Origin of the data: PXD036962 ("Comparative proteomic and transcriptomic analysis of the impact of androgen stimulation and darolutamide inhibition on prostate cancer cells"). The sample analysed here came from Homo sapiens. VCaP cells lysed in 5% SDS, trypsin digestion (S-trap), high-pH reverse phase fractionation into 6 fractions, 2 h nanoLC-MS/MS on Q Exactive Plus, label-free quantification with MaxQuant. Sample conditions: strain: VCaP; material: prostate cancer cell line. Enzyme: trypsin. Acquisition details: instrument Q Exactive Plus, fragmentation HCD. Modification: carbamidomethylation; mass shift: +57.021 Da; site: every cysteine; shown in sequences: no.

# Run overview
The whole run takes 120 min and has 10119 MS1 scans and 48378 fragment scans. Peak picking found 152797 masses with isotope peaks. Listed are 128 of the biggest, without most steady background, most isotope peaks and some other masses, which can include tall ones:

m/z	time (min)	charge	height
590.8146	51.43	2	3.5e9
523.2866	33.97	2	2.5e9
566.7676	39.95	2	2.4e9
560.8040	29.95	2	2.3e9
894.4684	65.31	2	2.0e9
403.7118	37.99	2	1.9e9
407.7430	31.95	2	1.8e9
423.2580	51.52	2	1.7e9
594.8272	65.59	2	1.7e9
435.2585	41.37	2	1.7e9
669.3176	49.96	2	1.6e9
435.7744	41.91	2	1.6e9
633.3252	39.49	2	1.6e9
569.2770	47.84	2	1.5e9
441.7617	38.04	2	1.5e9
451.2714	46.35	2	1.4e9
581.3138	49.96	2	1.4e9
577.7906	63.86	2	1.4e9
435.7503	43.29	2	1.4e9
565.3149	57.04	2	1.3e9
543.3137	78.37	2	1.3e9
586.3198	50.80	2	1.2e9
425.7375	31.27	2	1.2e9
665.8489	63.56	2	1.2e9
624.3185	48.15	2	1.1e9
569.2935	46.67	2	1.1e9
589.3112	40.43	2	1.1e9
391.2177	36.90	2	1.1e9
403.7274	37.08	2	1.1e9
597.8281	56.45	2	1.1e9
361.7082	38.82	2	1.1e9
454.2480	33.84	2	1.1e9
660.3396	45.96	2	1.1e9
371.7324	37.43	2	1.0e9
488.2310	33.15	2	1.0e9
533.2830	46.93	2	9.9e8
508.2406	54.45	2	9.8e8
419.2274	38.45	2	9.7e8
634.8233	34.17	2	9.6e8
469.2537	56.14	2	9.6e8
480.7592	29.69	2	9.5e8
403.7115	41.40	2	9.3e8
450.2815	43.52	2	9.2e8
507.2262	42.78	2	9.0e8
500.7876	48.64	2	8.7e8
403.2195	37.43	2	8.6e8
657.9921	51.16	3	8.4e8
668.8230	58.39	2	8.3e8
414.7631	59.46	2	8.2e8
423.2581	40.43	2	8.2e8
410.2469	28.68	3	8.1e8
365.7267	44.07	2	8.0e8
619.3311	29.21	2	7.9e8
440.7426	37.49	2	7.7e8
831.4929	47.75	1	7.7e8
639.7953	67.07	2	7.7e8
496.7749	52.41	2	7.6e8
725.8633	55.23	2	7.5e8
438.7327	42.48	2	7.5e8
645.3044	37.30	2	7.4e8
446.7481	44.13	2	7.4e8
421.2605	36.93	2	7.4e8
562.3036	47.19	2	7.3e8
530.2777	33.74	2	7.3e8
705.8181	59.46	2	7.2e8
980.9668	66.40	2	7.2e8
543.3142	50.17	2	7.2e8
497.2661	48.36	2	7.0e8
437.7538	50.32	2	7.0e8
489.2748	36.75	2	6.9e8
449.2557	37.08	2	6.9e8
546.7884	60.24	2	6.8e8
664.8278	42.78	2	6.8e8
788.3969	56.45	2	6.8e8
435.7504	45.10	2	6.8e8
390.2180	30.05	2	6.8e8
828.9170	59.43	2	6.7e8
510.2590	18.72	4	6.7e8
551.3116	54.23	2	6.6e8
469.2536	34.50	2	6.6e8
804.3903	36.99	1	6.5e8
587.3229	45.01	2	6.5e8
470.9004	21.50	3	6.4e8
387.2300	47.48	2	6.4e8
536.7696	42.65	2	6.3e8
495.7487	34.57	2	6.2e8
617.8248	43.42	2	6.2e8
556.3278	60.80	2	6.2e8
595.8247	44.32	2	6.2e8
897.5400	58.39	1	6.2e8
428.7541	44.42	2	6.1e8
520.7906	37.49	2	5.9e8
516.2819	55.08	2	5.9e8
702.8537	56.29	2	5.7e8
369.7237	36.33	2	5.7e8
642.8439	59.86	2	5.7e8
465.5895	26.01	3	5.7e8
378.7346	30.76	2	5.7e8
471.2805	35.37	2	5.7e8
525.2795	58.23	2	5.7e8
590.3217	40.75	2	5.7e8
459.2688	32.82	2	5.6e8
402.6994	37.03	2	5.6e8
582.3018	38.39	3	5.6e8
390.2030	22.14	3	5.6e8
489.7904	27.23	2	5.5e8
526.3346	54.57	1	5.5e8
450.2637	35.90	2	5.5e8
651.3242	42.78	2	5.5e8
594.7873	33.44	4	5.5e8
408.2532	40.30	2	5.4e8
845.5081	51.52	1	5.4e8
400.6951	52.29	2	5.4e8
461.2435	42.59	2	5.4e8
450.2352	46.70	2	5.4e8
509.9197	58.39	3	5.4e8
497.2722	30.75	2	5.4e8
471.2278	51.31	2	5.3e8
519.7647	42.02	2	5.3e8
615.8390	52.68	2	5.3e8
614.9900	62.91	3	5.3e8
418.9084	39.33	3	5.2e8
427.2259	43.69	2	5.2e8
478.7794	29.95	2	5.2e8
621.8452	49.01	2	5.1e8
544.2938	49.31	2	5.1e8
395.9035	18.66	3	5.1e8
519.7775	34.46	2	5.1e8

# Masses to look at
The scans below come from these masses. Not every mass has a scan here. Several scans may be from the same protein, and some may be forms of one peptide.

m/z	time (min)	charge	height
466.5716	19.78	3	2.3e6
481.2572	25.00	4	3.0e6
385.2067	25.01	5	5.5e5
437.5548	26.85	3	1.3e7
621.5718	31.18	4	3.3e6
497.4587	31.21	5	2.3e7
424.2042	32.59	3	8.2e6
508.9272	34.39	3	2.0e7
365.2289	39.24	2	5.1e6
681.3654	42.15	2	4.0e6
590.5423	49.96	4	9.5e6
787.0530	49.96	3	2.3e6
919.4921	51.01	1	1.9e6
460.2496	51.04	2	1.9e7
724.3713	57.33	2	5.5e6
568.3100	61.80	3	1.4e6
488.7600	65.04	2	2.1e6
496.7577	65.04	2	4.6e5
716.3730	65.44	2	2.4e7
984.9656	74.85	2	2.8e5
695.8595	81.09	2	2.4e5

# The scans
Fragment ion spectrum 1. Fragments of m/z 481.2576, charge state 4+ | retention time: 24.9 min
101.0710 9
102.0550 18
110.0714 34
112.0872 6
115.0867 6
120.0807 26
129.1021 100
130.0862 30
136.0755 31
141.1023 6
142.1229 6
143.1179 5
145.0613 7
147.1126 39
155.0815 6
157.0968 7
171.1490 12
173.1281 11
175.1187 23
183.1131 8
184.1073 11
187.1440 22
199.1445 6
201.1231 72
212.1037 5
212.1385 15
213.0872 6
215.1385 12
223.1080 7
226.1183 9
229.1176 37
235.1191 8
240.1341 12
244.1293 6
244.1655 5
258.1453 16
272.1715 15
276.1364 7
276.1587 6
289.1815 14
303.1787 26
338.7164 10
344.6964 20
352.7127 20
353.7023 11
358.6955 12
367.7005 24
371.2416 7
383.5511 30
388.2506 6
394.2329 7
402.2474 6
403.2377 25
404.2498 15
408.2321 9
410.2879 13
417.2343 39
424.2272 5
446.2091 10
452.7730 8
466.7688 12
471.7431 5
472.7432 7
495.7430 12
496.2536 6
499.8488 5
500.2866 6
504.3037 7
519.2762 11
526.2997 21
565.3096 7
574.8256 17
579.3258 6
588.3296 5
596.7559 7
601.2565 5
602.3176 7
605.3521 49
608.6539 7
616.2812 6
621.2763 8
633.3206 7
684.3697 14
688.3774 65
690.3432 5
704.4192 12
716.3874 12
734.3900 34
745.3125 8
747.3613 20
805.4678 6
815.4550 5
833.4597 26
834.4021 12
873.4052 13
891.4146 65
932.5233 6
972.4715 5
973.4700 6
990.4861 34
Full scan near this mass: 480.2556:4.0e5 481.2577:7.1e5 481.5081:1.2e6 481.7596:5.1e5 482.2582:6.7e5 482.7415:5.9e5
Matches:
1. VETLRPHVVGSGGNDKEK (high)
Assignments: y1 +K at 147.11, y2 +E at 276.16, y3 +K at 404.25, y4 +D at 519.28, y5 +N at 633.32, y6 +G at 690.34, y7 +G at 747.36, y8 +S at 834.40, y9 +G at 891.41, y9++ at 446.21, y10 +V at 990.49, y10++ at 495.74, y16+++ at 565.31, y16++++ at 424.23, b2 +VE at 229.12, b7 at 833.46, b7++ at 417.23, b8 +V at 932.52, b8++ at 466.77, b11++ +VGS at 588.33, y1-H2O at 129.10, y1-NH3 at 130.09, y2-H2O at 258.15, y9-H2O at 873.41, y10-H2O at 972.47, y10-NH3 at 973.47, b7-H2O at 815.46, b7-H2O++ at 408.23, b11-H2O++ at 579.33, a2 at 201.12, a7 at 805.47, int VGS-H2O at 226.12, int VGS at 244.13, int TLR at 371.24, int LRPH at 504.30, imm E at 102.06, imm H at 110.07, imm R-NH3 at 112.09

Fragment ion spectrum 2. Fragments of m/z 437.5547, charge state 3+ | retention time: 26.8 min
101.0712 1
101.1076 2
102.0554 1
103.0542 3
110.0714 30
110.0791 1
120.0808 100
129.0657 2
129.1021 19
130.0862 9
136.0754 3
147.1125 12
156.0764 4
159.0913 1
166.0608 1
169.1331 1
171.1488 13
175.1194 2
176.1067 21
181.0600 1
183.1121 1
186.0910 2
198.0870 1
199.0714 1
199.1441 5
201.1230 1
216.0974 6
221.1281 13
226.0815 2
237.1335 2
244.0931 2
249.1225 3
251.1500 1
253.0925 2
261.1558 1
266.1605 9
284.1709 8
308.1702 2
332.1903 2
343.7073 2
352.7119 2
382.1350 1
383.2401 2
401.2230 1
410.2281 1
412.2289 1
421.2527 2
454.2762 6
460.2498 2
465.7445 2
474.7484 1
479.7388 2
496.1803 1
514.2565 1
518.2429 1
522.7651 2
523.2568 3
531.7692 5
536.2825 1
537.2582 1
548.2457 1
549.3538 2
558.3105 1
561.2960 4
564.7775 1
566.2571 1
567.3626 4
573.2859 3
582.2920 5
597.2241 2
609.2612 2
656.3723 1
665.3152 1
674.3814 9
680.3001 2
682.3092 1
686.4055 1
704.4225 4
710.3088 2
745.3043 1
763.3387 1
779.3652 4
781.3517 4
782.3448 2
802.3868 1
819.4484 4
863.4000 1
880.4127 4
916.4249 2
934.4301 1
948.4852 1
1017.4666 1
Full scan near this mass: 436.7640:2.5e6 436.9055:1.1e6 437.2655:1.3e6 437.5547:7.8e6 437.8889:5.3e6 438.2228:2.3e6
Matches:
1. FTNEDHLAVHK (high)
Assignments: y1 +K at 147.11, y2 +H at 284.17, y3 +V at 383.24, y4 +A at 454.28, y5 +L at 567.36, y6 +H at 704.42, y6++ at 352.71, y7 +D at 819.45, y7++ at 410.23, y8 +E at 948.49, y8++ at 474.75, y9++ +N at 531.77, y10++ +T at 582.29, b2 +FT at 249.12, y1-H2O at 129.10, y1-NH3 at 130.09, y2-H2O at 266.16, y7-H2O++ at 401.22, y8-H2O++ at 465.74, y9-H2O++ at 522.77, y9-NH3++ at 523.26, y10-H2O++ at 573.29, a2 at 221.13, int TN-H2O at 198.09, int TN at 216.10, int NE-H2O at 226.08, int VH at 237.13, int NE at 244.09, int HL at 251.15, int DH at 253.09, int AVH at 308.17, int EDH at 382.14, int HLAV at 421.25, int NEDH at 496.18, imm K at 101.11, imm E at 102.06, imm H at 110.07, imm F at 120.08
Likely co-fragmented peptide: VVLTQANK/2 at m/z 436.76, with b2 at 199.14, y2 at 261.16, y3 at 332.19, y4 at 460.25, y5 at 561.30, y6 at 674.38

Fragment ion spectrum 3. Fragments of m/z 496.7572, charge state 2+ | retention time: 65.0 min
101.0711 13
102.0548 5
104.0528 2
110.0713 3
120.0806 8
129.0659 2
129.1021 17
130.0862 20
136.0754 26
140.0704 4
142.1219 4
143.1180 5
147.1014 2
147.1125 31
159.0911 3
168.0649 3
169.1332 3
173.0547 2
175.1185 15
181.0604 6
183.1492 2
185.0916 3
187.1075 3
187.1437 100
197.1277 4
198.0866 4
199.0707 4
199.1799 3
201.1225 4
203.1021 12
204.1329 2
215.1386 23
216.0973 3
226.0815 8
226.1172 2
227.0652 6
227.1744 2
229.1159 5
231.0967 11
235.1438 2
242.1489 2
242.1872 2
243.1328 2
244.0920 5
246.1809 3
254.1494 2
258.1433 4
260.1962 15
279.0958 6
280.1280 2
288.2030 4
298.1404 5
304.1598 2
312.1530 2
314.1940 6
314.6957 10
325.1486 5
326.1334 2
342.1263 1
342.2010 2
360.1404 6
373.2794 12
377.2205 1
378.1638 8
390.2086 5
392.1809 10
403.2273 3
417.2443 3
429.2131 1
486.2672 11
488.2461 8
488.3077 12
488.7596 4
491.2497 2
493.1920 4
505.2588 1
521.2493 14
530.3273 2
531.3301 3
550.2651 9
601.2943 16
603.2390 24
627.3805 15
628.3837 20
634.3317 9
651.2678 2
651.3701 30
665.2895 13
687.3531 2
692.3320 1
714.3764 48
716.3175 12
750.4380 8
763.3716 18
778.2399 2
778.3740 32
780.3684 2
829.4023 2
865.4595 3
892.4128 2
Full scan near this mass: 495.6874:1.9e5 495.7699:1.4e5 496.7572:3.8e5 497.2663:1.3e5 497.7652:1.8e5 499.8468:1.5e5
Matches:
1. TILDM[Oxidation]VER (high)
Assignments: y1 +R at 175.12, y2 +E at 304.16, y3 +V at 403.23, y4 +M[Oxidation] at 550.27, y5 +D at 665.29, y6 +L at 778.37, b2 +TI at 215.14, y4-CH4SO at 486.27, y5-CH4SO at 601.29, y6-CH4SO at 714.38, b2-H2O at 197.13, a2 at 187.14, p-NH3++ at 488.25, int ILD at 342.20, imm E at 102.05, imm M at 104.05

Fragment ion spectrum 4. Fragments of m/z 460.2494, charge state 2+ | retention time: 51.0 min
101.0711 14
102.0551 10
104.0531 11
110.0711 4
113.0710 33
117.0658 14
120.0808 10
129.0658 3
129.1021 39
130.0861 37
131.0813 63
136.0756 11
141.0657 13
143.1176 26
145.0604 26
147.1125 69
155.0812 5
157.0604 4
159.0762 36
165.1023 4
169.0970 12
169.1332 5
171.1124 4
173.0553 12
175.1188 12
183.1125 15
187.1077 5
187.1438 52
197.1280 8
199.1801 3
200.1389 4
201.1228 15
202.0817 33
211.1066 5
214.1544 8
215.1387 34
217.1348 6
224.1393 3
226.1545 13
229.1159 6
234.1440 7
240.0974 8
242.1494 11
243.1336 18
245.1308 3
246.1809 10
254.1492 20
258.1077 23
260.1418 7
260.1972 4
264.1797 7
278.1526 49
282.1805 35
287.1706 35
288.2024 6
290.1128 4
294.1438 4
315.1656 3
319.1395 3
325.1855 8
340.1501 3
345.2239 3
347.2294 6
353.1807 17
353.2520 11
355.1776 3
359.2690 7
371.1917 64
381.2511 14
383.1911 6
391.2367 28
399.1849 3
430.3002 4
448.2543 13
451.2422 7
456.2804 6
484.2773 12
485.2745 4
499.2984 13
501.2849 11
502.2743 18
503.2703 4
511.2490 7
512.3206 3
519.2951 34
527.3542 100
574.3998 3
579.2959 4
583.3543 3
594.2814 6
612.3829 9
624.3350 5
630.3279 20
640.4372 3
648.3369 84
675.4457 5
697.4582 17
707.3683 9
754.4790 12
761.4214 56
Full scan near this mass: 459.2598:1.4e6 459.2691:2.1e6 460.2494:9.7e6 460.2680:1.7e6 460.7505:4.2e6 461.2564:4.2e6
Matches:
1. GTLEQIMK (high)
Assignments: y1 +K at 147.11, y2 +M at 278.15, y3 +I at 391.24, y4 +Q at 519.30, y5 +E at 648.34, y6 +L at 761.42, b2 +GT at 159.08, y1-H2O at 129.10, y1-NH3 at 130.09, y2-H2O at 260.14, y4-H2O at 501.28, y5-H2O at 630.33, b2-H2O at 141.07, b3-H2O at 254.15, b4-H2O at 383.19, b5-H2O at 511.25, b6-H2O at 624.34, a2 at 131.08, p-H2O++ at 451.24, int LEQ-H2O at 353.18, int LEQ at 371.19, int LEQI at 484.28, imm Q at 101.07, imm E at 102.06, imm M at 104.05

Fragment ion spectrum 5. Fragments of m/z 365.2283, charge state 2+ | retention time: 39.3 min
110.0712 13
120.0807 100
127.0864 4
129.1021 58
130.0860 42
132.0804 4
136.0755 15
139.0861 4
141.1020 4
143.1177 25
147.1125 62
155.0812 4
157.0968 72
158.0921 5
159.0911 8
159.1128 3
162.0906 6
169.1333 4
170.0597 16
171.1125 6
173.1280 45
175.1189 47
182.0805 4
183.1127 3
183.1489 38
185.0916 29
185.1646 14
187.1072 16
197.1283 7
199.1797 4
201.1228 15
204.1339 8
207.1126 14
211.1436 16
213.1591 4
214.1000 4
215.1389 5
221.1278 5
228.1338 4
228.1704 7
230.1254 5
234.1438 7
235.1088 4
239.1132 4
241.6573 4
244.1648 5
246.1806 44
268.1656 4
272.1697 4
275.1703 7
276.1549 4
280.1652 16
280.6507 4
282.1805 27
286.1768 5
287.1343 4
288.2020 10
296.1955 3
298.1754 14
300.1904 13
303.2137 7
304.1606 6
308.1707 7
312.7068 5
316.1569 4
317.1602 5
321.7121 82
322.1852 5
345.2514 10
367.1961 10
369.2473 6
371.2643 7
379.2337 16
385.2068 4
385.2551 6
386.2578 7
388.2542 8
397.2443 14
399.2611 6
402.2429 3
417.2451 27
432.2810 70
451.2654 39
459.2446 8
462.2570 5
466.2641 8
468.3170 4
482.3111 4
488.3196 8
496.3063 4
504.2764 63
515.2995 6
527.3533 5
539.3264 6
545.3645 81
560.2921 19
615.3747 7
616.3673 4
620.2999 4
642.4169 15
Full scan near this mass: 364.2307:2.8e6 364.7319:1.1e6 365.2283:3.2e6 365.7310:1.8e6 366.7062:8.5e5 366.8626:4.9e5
Matches:
1. SPLSVVK (high)
Assignments: y1 +K at 147.11, y2 +V at 246.18, y3 +V at 345.25, y4 +S at 432.28, y5 +L at 545.36, y6 +P at 642.42, y6++ at 321.71, b2 +SP at 185.09, b3 +L at 298.18, b4 +S at 385.21, y1-H2O at 129.10, y1-NH3 at 130.09, y2-H2O at 228.17, y5-H2O at 527.35, y6-H2O++ at 312.71, b3-H2O at 280.17, b4-H2O at 367.20, b5-H2O at 466.26, a2 at 157.10, int SVV-H2O at 268.17, int LSV-H2O at 282.18, int SVV at 286.18, int LSV at 300.19, int PLSV at 397.24, int LSVV at 399.26

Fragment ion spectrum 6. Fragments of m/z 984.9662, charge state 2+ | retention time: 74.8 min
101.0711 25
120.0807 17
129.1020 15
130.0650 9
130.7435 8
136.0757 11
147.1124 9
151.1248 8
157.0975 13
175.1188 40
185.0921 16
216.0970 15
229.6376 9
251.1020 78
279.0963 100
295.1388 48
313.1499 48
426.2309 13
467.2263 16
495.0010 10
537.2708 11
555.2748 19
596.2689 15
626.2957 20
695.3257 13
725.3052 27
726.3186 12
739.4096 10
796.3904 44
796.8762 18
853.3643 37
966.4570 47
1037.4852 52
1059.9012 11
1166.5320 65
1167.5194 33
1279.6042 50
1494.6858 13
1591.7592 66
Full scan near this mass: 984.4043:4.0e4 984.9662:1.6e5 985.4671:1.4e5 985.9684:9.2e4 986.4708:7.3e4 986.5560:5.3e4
Matches:
1. DYVPSQLEALQEEYER (high)
Assignments: y1 +R at 175.12, y3 +YE at 467.23, y4 +E at 596.27, y5 +E at 725.31, y6 +Q at 853.36, y7 +L at 966.46, y8 +A at 1037.49, y9 +E at 1166.53, y10 +L at 1279.60, y12 +SQ at 1494.69, y13 +P at 1591.76, y13++ at 796.39, b2 +DY at 279.10, y11-H2O++ at 695.33, a2 at 251.10, int PS-CO at 157.10, int PS at 185.09, int SQ at 216.10, int PSQ-H2O at 295.14, int PSQ at 313.15, int PSQL at 426.23, int PSQLE at 555.27, imm Q at 101.07, imm Y at 136.08

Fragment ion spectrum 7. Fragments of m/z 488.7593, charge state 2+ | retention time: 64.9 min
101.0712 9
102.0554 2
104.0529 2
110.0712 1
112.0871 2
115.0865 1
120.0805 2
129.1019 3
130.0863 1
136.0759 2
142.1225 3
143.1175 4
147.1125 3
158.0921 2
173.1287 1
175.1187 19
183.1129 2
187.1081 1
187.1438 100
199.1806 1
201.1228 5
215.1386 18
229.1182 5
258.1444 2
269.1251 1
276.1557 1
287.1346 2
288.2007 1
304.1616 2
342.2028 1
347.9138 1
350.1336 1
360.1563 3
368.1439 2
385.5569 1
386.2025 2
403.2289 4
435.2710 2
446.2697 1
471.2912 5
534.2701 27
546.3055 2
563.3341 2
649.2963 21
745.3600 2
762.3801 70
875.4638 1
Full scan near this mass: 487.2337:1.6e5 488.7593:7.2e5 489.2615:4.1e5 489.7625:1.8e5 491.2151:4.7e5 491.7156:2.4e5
Compared with scan 3, this peptide measures about 16.00 Da lighter. The peaks in common include scan 3's b2, y1, y2 and y3. Moved by the same mass: scan 3's y4 to 534.27, y5 to 649.30, y6 to 762.38.
Matches:
1. TILDMVER (high)
Assignments: y1 +R at 175.12, y2 +E at 304.16, y3 +V at 403.23, y4 +M at 534.27, y5 +D at 649.30, y6 +L at 762.38, y7 +I at 875.46, b2 +TI at 215.14, y1-NH3 at 158.09, y2-NH3 at 287.13, y3-NH3 at 386.20, y6-NH3 at 745.36, a2 at 187.14, int LD-CO at 201.12, int LD at 229.12, int ILD at 342.20, int LDM at 360.16, imm E at 102.06, imm M at 104.05, imm R-NH3 at 112.09

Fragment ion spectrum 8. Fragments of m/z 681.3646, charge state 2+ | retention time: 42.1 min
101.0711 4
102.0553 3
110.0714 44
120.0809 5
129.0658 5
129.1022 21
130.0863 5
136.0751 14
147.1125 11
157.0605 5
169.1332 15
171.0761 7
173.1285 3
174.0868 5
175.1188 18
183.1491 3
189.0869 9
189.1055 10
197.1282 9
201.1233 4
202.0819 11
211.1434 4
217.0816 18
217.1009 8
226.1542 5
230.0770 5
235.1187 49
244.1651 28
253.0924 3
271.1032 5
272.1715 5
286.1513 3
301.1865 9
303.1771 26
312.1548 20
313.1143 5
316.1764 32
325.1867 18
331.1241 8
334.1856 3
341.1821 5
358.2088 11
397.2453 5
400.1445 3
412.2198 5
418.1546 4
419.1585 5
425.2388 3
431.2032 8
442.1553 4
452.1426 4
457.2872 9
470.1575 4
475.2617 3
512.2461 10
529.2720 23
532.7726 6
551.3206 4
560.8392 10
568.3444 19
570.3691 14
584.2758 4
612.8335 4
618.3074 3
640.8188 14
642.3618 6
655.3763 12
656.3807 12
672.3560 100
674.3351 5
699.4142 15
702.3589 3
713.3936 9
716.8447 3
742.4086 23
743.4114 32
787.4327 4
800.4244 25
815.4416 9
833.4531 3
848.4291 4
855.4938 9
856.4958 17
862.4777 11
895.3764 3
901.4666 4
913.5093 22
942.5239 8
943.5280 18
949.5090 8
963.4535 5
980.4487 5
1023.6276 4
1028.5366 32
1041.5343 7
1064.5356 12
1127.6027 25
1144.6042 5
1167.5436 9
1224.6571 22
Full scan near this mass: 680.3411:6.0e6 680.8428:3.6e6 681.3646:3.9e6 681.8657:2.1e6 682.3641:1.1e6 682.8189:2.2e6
Matches:
1. HPVDISAIPEQR (high)
Assignments: y1 +R at 175.12, y2 +Q at 303.18, y4 +PE at 529.27, y5 +I at 642.36, y6 +A at 713.39, y7 +S at 800.42, y8 +I at 913.51, y9 +D at 1028.54, y10 +V at 1127.60, y11 +P at 1224.66, y11++ at 612.83, b2 +HP at 235.12, b3 +V at 334.19, b8 at 833.45, y2-NH3 at 286.15, y4-NH3 at 512.25, b3-H2O at 316.18, b4-H2O at 431.20, b7-H2O at 702.36, b8-H2O at 815.44, b10-H2O at 1041.53, p-H2O++ at 672.36, int PV-CO at 169.13, int IS-CO at 173.13, int IP-CO at 183.15, int PV at 197.13, int IS at 201.12, int IP at 211.14, int PVD at 312.15, int PVDI at 425.24, imm Q at 101.07, imm E at 102.06, imm H at 110.07
Likely co-fragmented peptide: TDNSSLSSPLNPK/2 at m/z 680.34, with y1 at 147.11, b2 at 217.08, y2 at 244.17, b3 at 331.12, y3 at 358.21, b4 at 418.15, y5 at 568.34, y6 at 655.38, y7 at 742.41, y8 at 855.49, y9 at 942.52

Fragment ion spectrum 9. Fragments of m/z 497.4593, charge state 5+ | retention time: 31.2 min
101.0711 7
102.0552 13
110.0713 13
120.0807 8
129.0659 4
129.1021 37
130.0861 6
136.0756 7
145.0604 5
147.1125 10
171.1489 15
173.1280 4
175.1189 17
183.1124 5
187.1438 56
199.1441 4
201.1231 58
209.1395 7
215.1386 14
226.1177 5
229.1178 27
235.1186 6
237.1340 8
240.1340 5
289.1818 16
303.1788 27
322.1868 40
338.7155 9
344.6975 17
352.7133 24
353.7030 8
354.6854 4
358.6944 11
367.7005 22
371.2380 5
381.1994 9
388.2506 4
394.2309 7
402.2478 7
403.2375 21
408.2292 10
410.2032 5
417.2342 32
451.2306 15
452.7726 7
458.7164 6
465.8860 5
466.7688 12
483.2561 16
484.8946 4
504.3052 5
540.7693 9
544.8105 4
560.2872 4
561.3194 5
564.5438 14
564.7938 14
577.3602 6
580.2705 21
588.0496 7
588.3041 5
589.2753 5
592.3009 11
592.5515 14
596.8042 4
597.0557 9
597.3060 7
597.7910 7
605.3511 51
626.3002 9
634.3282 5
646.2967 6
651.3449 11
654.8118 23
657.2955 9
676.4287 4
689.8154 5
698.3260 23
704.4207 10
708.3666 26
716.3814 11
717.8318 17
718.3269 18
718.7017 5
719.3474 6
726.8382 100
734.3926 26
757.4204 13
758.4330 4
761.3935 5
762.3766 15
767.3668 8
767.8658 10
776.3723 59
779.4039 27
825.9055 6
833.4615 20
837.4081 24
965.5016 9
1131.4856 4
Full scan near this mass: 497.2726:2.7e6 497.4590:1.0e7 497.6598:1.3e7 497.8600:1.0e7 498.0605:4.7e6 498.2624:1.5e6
Against scan 1, this peptide measures about 561.26 Da heavier. Recurring here: that scan's b2, b7, b7++ and b8++. Moved by the same mass, divided by the ion's charge: scan 1's y1 to 708.37 (y5 here), y2 to 837.41 (y6 here), y3 to 965.50 (y7 here), y9++ to 726.84 (y13++ here), y10++ to 776.37 (y14++ here).
Matches:
1. VETLRPHVVGSGGNDKEKEEFR (high)
Assignments: y1 +R at 175.12, y2 +F at 322.19, y3 +E at 451.23, y3++ at 226.12, y4 +E at 580.27, y5 +K at 708.37, y5++ at 354.69, y6 +E at 837.41, y7 +K at 965.50, y7++ at 483.26, y8++ +D at 540.77, y9++ +N at 597.79, y10++ +G at 626.30, y11++ +G at 654.81, y12++ +S at 698.33, y12+++ at 465.89, y13++ +G at 726.84, y13+++ at 484.89, y14++ +V at 776.37, y15++ +V at 825.91, y19+++ at 718.70, b2 +VE at 229.12, b7 at 833.46, b7++ at 417.23, b8++ +V at 466.77, b10++ +VG at 544.81, y6-H2O++ at 410.20, y9-NH3++ at 589.28, y11-NH3++ at 646.30, y12-NH3++ at 689.82, y13-H2O++ at 717.83, y13-NH3++ at 718.33, y14-H2O++ at 767.37, y14-NH3++ at 767.87, b7-H2O++ at 408.23, a2 at 201.12, int GS at 145.06, int VV-CO at 171.15, int TL-CO at 187.14, int VV at 199.14, int HV-CO at 209.14, int TL at 215.14, int PH at 235.12, int HV at 237.13, int TLR at 371.24, int LRPH at 504.31, imm E at 102.06, imm H at 110.07, imm F at 120.08

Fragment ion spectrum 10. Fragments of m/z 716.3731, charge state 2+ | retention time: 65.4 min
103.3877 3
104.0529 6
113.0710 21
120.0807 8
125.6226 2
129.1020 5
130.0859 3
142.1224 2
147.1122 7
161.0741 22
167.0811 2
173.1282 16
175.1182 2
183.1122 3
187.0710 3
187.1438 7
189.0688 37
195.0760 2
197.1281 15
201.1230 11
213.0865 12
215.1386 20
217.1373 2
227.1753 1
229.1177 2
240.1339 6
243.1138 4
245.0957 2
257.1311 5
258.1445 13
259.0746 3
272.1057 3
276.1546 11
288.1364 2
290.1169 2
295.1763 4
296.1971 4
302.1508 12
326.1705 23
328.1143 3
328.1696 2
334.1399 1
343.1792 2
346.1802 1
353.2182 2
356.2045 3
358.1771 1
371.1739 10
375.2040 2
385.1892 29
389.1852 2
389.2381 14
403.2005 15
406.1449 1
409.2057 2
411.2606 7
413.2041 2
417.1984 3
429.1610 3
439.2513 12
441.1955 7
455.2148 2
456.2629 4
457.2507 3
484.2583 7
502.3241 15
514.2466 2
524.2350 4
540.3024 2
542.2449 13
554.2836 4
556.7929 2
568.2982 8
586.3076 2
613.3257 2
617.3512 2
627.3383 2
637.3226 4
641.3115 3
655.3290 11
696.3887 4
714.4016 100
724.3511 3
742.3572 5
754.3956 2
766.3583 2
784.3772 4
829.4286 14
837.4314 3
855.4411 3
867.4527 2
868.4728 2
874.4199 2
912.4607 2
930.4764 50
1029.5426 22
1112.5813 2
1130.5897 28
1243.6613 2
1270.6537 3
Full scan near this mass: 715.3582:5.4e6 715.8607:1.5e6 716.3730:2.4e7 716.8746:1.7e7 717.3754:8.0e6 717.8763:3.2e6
Matches:
1. GMITVTDPDLIEK (high)
Assignments: y1 +K at 147.11, y2 +E at 276.15, y3 +I at 389.24, y4 +L at 502.32, y5 +D at 617.35, y6 +P at 714.40, y7 +D at 829.43, y8 +T at 930.48, y9 +V at 1029.54, y10 +T at 1130.59, b2 +GM at 189.07, b3 +I at 302.15, b4 +T at 403.20, y1-H2O at 129.10, y1-NH3 at 130.09, y2-H2O at 258.14, y6-H2O at 696.39, y8-H2O at 912.46, y10-H2O at 1112.58, y10-H2O++ at 556.79, b4-H2O at 385.19, b5-H2O at 484.26, a2 at 161.07, a4 at 375.20, int TV-CO at 173.13, int TV-H2O at 183.11, int IT-CO at 187.14, int IT-H2O at 197.13, int TV at 201.12, int DP at 213.09, int IT at 215.14, int LI at 227.18, int DL at 229.12, int PDL at 326.17, int DPD at 328.11, int MIT-H2O at 328.17, int MIT at 346.18, int VTDP at 413.20, int TVTD at 417.20, int TDPD at 429.16, int PDLI at 439.25, int DPDL at 441.20, int PDLIE at 568.30, imm M at 104.05

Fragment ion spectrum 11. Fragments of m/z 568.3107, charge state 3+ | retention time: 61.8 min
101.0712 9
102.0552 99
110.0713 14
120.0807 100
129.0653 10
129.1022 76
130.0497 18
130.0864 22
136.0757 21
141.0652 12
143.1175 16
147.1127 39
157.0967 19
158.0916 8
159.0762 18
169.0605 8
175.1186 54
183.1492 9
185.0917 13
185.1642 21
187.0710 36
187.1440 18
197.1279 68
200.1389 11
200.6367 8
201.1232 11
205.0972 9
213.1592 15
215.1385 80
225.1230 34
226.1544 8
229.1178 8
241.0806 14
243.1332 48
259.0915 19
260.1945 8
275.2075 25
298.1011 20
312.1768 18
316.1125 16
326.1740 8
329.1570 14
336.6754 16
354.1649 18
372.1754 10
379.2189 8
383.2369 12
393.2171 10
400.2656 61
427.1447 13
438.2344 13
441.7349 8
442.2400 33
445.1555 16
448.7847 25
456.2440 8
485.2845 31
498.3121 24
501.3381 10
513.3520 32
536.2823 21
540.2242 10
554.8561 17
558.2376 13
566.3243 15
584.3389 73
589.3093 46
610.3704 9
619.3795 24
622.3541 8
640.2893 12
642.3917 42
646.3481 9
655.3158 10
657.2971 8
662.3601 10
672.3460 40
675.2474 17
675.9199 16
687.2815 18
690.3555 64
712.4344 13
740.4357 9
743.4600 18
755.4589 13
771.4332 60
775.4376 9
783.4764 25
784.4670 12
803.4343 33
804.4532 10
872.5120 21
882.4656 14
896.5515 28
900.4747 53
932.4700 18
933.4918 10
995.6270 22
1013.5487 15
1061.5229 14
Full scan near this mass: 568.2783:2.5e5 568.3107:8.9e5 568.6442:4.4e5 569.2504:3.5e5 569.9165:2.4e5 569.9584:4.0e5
Matches:
1. RGDIFTLEEELPKR (high)
Assignments: y1 +R at 175.12, y3 +PK at 400.27, y3++ at 200.64, y4 +L at 513.35, y5 +E at 642.39, y6 +E at 771.43, y7 +E at 900.47, b3 +RGD at 329.16, b4 +I at 442.24, b5 +F at 589.31, b6 +T at 690.36, b7 +L at 803.43, b9 +EE at 1061.52, y1-NH3 at 158.09, y3-NH3 at 383.24, y7-H2O at 882.47, y7-H2O++ at 441.73, b6-H2O at 672.35, b6-H2O++ at 336.68, b7-H2O++ at 393.22, a6 at 662.36, int LEE-H2O at 354.16, int LEE at 372.18, imm E at 102.06, imm F at 120.08

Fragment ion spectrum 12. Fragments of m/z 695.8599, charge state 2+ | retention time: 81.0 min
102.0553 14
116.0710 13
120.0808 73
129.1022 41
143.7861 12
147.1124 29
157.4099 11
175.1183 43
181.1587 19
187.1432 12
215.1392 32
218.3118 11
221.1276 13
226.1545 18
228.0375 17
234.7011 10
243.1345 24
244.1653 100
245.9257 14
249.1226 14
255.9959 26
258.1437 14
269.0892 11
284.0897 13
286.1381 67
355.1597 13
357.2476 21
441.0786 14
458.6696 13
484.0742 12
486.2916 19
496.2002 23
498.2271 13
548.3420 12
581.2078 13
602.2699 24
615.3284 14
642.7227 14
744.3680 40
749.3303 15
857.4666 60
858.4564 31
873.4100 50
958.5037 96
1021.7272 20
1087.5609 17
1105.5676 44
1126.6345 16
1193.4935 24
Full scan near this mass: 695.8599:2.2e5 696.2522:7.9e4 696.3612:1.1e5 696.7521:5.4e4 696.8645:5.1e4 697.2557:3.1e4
Matches:
1. GDIFTLEEELPK (high)
Assignments: y1 +K at 147.11, y2 +P at 244.17, y3 +L at 357.25, y4 +E at 486.29, y5 +E at 615.33, y6 +E at 744.37, y7 +L at 857.47, y8 +T at 958.50, y9 +F at 1105.57, b3 +GDI at 286.14, y1-H2O at 129.10, y2-H2O at 226.15, y9-H2O at 1087.56, a3 at 258.14, int TL-CO at 187.14, int TL at 215.14, int FT-CO at 221.13, int LE at 243.13, int FT at 249.12, imm E at 102.06, imm F at 120.08

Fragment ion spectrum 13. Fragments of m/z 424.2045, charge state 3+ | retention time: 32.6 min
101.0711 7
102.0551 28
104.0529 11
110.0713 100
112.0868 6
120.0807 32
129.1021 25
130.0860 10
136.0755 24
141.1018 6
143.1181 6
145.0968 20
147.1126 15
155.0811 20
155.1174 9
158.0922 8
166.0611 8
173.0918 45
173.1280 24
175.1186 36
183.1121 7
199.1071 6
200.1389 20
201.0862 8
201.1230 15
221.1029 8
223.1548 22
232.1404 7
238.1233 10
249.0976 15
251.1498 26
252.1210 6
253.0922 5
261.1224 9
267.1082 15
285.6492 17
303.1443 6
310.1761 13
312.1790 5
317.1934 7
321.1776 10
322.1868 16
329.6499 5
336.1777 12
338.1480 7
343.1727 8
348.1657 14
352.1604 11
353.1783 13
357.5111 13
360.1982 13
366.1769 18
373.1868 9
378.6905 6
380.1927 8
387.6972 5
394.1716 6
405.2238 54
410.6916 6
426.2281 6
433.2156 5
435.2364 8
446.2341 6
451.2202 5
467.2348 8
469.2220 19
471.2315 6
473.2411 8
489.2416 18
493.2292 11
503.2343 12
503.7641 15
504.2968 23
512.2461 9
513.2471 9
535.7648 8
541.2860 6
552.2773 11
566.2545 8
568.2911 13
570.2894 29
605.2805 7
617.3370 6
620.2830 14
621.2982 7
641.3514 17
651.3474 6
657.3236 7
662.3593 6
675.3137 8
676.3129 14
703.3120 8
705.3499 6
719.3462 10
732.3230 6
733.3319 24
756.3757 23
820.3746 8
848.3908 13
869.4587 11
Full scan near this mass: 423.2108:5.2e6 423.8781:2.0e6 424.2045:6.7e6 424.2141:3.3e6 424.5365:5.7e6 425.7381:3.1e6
Matches:
1. AEHLDHVM[Oxidation]FR (high)
Assignments: y1 +R at 175.12, y2 +F at 322.19, y3 +M[Oxidation] at 469.22, y4 +V at 568.29, y5 +H at 705.35, y5++ at 353.18, y6 +D at 820.37, y6++ at 410.69, y7++ +L at 467.23, y8++ +H at 535.76, y8+++ at 357.51, b2 +AE at 201.09, b3 +H at 338.15, b5 +LD at 566.25, b6 +H at 703.31, b6++ at 352.16, y1-NH3 at 158.09, y3-CH4SO at 405.22, y5-CH4SO at 641.35, y5-CH4SO++ at 321.18, y6-CH4SO at 756.38, y6-CH4SO++ at 378.69, y7-CH4SO at 869.46, y7-CH4SO++ at 435.24, y8-CH4SO++ at 503.76, b4-H2O at 433.22, a2 at 173.09, int HLD at 366.18, int EHL at 380.19, int HLDH at 503.23, imm E at 102.06, imm M at 104.05, imm H at 110.07, imm R-NH3 at 112.09, imm F at 120.08
Likely co-fragmented peptide: TAIHEVMEQGR/3 at m/z 424.21, with y2 at 232.14, y3 at 360.20, y4 at 489.24, b5 at 552.28, y5 at 620.28, b6 at 651.35, y6 at 719.35, y7 at 848.39

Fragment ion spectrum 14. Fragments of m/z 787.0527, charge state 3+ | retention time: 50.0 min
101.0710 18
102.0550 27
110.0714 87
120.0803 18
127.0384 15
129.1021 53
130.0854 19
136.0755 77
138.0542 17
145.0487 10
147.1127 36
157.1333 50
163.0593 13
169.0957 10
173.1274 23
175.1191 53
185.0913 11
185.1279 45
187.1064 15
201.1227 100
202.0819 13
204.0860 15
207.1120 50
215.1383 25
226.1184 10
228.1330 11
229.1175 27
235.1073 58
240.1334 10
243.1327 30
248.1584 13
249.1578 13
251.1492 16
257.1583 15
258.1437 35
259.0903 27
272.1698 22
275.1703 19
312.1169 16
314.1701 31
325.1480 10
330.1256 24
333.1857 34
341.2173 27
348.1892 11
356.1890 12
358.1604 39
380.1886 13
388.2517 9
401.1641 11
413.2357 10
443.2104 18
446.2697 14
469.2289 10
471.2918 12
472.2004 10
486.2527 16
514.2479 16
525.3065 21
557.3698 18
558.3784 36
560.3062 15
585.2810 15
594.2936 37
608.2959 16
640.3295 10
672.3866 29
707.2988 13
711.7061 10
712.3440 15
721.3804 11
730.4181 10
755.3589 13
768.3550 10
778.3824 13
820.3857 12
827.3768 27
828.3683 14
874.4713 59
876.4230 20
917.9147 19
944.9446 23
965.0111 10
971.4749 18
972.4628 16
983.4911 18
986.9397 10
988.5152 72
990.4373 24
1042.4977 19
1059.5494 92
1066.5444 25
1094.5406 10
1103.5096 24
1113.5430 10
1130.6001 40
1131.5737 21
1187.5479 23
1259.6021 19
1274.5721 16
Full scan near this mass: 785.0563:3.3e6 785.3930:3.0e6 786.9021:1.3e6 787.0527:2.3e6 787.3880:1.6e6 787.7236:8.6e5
Matches:
1. DIELHLESSSHQETLDHIQK (high)
Assignments: y1 +K at 147.11, y2 +Q at 275.17, y3 +I at 388.25, y4 +H at 525.31, y5 +D at 640.33, y8 +ETL at 983.49, y13++ at 755.36, y15++ +LE at 876.42, y16++ +H at 944.94, b2 +DI at 229.12, b3 +E at 358.16, b5 +LH at 608.30, b6 +L at 721.38, b8++ +ES at 469.23, b16++ at 917.91, y1-H2O at 129.10, y1-NH3 at 130.09, y2-H2O at 257.16, y2-NH3 at 258.14, y9-NH3 at 1094.54, y19-H2O++ at 1113.54, a2 at 201.12, int ELH at 380.19, imm Q at 101.07, imm E at 102.06, imm H at 110.07
Likely co-fragmented peptide: ALEEAANSGGLNLSAR/2 at m/z 786.91, with b2 at 185.13, b3 at 314.17, y3 at 333.19, b4 at 443.21, y4 at 446.27, b5 at 514.25, y5 at 560.31, b6 at 585.28, y11 at 1059.55

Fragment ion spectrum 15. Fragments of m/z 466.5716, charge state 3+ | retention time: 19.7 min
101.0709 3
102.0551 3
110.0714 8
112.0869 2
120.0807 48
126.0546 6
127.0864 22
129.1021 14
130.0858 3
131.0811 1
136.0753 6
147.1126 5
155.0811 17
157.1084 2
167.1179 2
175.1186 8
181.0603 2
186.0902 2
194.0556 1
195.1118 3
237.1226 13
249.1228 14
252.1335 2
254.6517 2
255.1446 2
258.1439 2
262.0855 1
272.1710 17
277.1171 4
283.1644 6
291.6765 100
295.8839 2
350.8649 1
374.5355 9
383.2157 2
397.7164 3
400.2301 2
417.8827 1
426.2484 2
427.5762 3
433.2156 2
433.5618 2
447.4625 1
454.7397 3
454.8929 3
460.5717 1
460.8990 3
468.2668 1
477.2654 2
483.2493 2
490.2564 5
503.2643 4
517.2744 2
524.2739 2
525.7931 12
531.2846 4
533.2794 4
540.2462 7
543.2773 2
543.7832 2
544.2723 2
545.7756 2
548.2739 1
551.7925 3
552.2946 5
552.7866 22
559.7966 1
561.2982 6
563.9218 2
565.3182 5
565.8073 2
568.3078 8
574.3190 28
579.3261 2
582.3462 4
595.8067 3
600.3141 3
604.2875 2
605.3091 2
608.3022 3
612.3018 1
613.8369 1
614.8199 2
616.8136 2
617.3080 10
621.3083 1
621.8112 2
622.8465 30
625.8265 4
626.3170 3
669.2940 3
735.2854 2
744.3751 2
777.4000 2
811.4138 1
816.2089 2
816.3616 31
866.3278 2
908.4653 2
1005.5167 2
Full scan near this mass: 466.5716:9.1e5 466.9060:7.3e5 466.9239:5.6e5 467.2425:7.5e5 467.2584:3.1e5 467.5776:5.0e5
Matches:
1. FEGNRPDGPRPR (high)
Assignments: y1 +R at 175.12, y2 +P at 272.17, y5 +GPR at 582.35, y5++ at 291.68, y7++ +PD at 397.72, y10++ +GNR at 561.30, y10+++ at 374.54, b2 +FE at 277.12, b5 +GNR at 604.29, b7 +PD at 816.36, b11++ at 612.30, y1-H2O at 157.11, y2-NH3 at 255.14, y4-NH3++ at 254.65, y5-NH3 at 565.32, y5-NH3++ at 283.16, y7-NH3 at 777.40, y9-NH3++ at 524.27, y10-H2O++ at 552.29, y10-NH3++ at 552.79, y11-H2O++ at 616.81, y11-NH3++ at 617.31, a2 at 249.12, p-H2O+++ at 460.57, p-NH3+++ at 460.90, int GP-CO at 127.09, int GP at 155.08, imm E at 102.06, imm R-NH3 at 112.09, imm F at 120.08

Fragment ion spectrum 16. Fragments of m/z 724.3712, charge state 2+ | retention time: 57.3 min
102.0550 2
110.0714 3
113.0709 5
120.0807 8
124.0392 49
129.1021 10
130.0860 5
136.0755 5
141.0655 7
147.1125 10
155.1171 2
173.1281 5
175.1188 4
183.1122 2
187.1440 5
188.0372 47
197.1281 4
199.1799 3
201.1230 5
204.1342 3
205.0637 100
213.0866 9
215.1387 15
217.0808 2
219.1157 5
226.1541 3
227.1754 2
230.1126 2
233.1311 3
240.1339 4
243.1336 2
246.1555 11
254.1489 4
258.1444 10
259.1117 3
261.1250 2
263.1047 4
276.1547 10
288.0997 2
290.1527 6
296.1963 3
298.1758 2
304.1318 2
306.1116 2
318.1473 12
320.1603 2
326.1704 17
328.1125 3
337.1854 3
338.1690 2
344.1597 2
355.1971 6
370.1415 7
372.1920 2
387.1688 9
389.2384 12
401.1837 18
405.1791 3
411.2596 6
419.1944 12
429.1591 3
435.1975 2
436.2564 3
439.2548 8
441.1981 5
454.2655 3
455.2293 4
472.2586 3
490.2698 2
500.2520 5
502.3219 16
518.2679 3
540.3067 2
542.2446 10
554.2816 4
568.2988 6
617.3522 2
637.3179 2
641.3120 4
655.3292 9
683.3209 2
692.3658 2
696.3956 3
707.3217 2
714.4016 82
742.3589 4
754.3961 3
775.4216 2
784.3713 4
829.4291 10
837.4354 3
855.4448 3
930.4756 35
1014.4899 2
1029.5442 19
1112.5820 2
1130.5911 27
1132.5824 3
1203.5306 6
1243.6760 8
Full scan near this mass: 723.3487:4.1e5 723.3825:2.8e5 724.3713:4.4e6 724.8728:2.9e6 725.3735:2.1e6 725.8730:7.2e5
Relative to scan 10, this peptide measures about 16.00 Da heavier. Shared peaks include that scan's y3, y4, y5, y6, y7, y8, y9 and y10. Moved by the same mass: that scan's b2 to 205.06, b3 to 318.15, b4 to 419.19.
Matches:
1. GM[Oxidation]ITVTDPDLIEK (high)
Assignments: y1 +K at 147.11, y2 +E at 276.15, y3 +I at 389.24, y4 +L at 502.32, y5 +D at 617.35, y6 +P at 714.40, y7 +D at 829.43, y8 +T at 930.48, y9 +V at 1029.54, y10 +T at 1130.59, y11 +I at 1243.68, b2 +GM[Oxidation] at 205.06, b3 +I at 318.15, b4 +T at 419.19, b5 +V at 518.27, y1-H2O at 129.10, y1-NH3 at 130.09, y2-H2O at 258.14, y6-H2O at 696.40, y10-H2O at 1112.58, b2-CH4SO at 141.07, b3-CH4SO at 254.15, b4-CH4SO at 355.20, b4-H2O at 401.18, b5-CH4SO at 454.27, b5-H2O at 500.25, a3 at 290.15, a5 at 490.27, p-CH4SO++ at 692.37, int TV-CO at 173.13, int TV-H2O at 183.11, int IT-CO at 187.14, int IT-H2O at 197.13, int LI-CO at 199.18, int TV at 201.12, int DP at 213.09, int IT at 215.14, int TD at 217.08, int LI at 227.18, int M[Oxidation]I-CO at 233.13, int IE at 243.13, int M[Oxidation]I at 261.13, int PDL at 326.17, int DPD at 328.11, int TDPD at 429.16, int PDLI at 439.25, int DPDL at 441.20, int PDLIE at 568.30, imm E at 102.06

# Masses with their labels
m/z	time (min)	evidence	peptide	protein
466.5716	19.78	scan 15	FEGNRPDGPRPR	YLPM1
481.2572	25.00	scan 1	VETLRPHVVGSGGNDKEK	MARK2
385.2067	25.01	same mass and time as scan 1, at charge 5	VETLRPHVVGSGGNDKEK	MARK2
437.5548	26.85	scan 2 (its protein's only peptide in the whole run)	FTNEDHLAVHK	ATF2 (or a close relative) (rests on one peptide)
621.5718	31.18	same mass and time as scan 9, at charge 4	VETLRPHVVGSGGNDKEKEEFR	MARK2
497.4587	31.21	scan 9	VETLRPHVVGSGGNDKEKEEFR	MARK2
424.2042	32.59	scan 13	AEHLDHVM[Oxidation]FR	PGM3
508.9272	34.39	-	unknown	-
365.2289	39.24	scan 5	SPLSVVK	KDM4B
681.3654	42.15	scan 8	HPVDISAIPEQR	KDM4B
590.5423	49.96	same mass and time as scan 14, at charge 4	DIELHLESSSHQETLDHIQK	ZNF326
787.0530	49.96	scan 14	DIELHLESSSHQETLDHIQK	ZNF326
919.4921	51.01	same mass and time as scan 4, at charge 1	GTLEQIMK	MARK2 (or a close relative)
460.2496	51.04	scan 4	GTLEQIMK	MARK2 (or a close relative)
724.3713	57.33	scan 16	GM[Oxidation]ITVTDPDLIEK	UBA6
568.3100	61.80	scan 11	RGDIFTLEEELPKR	KDM4B
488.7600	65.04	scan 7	TILDMVER	KDM4B
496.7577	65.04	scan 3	TILDM[Oxidation]VER	KDM4B
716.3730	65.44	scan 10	GMITVTDPDLIEK	UBA6
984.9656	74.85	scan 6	DYVPSQLEALQEEYER	IFT172
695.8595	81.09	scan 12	GDIFTLEEELPK	KDM4B

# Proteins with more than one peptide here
- Scans 1, 4 and 9: 3 peptides of Serine/threonine-protein kinase MARK2 (MARK2, Q7KZI7). These scans cover residues 293-300 and 665-686 of its 788 residues. 1 of the peptides could also come from a close relative.
- Scans 3, 5, 7, 8, 11 and 12: 5 peptides of Lysine-specific demethylase 4B (KDM4B, O94953). These scans cover residues 156-163, 622-628, 836-847 and 1020-1033 of its 1096 residues.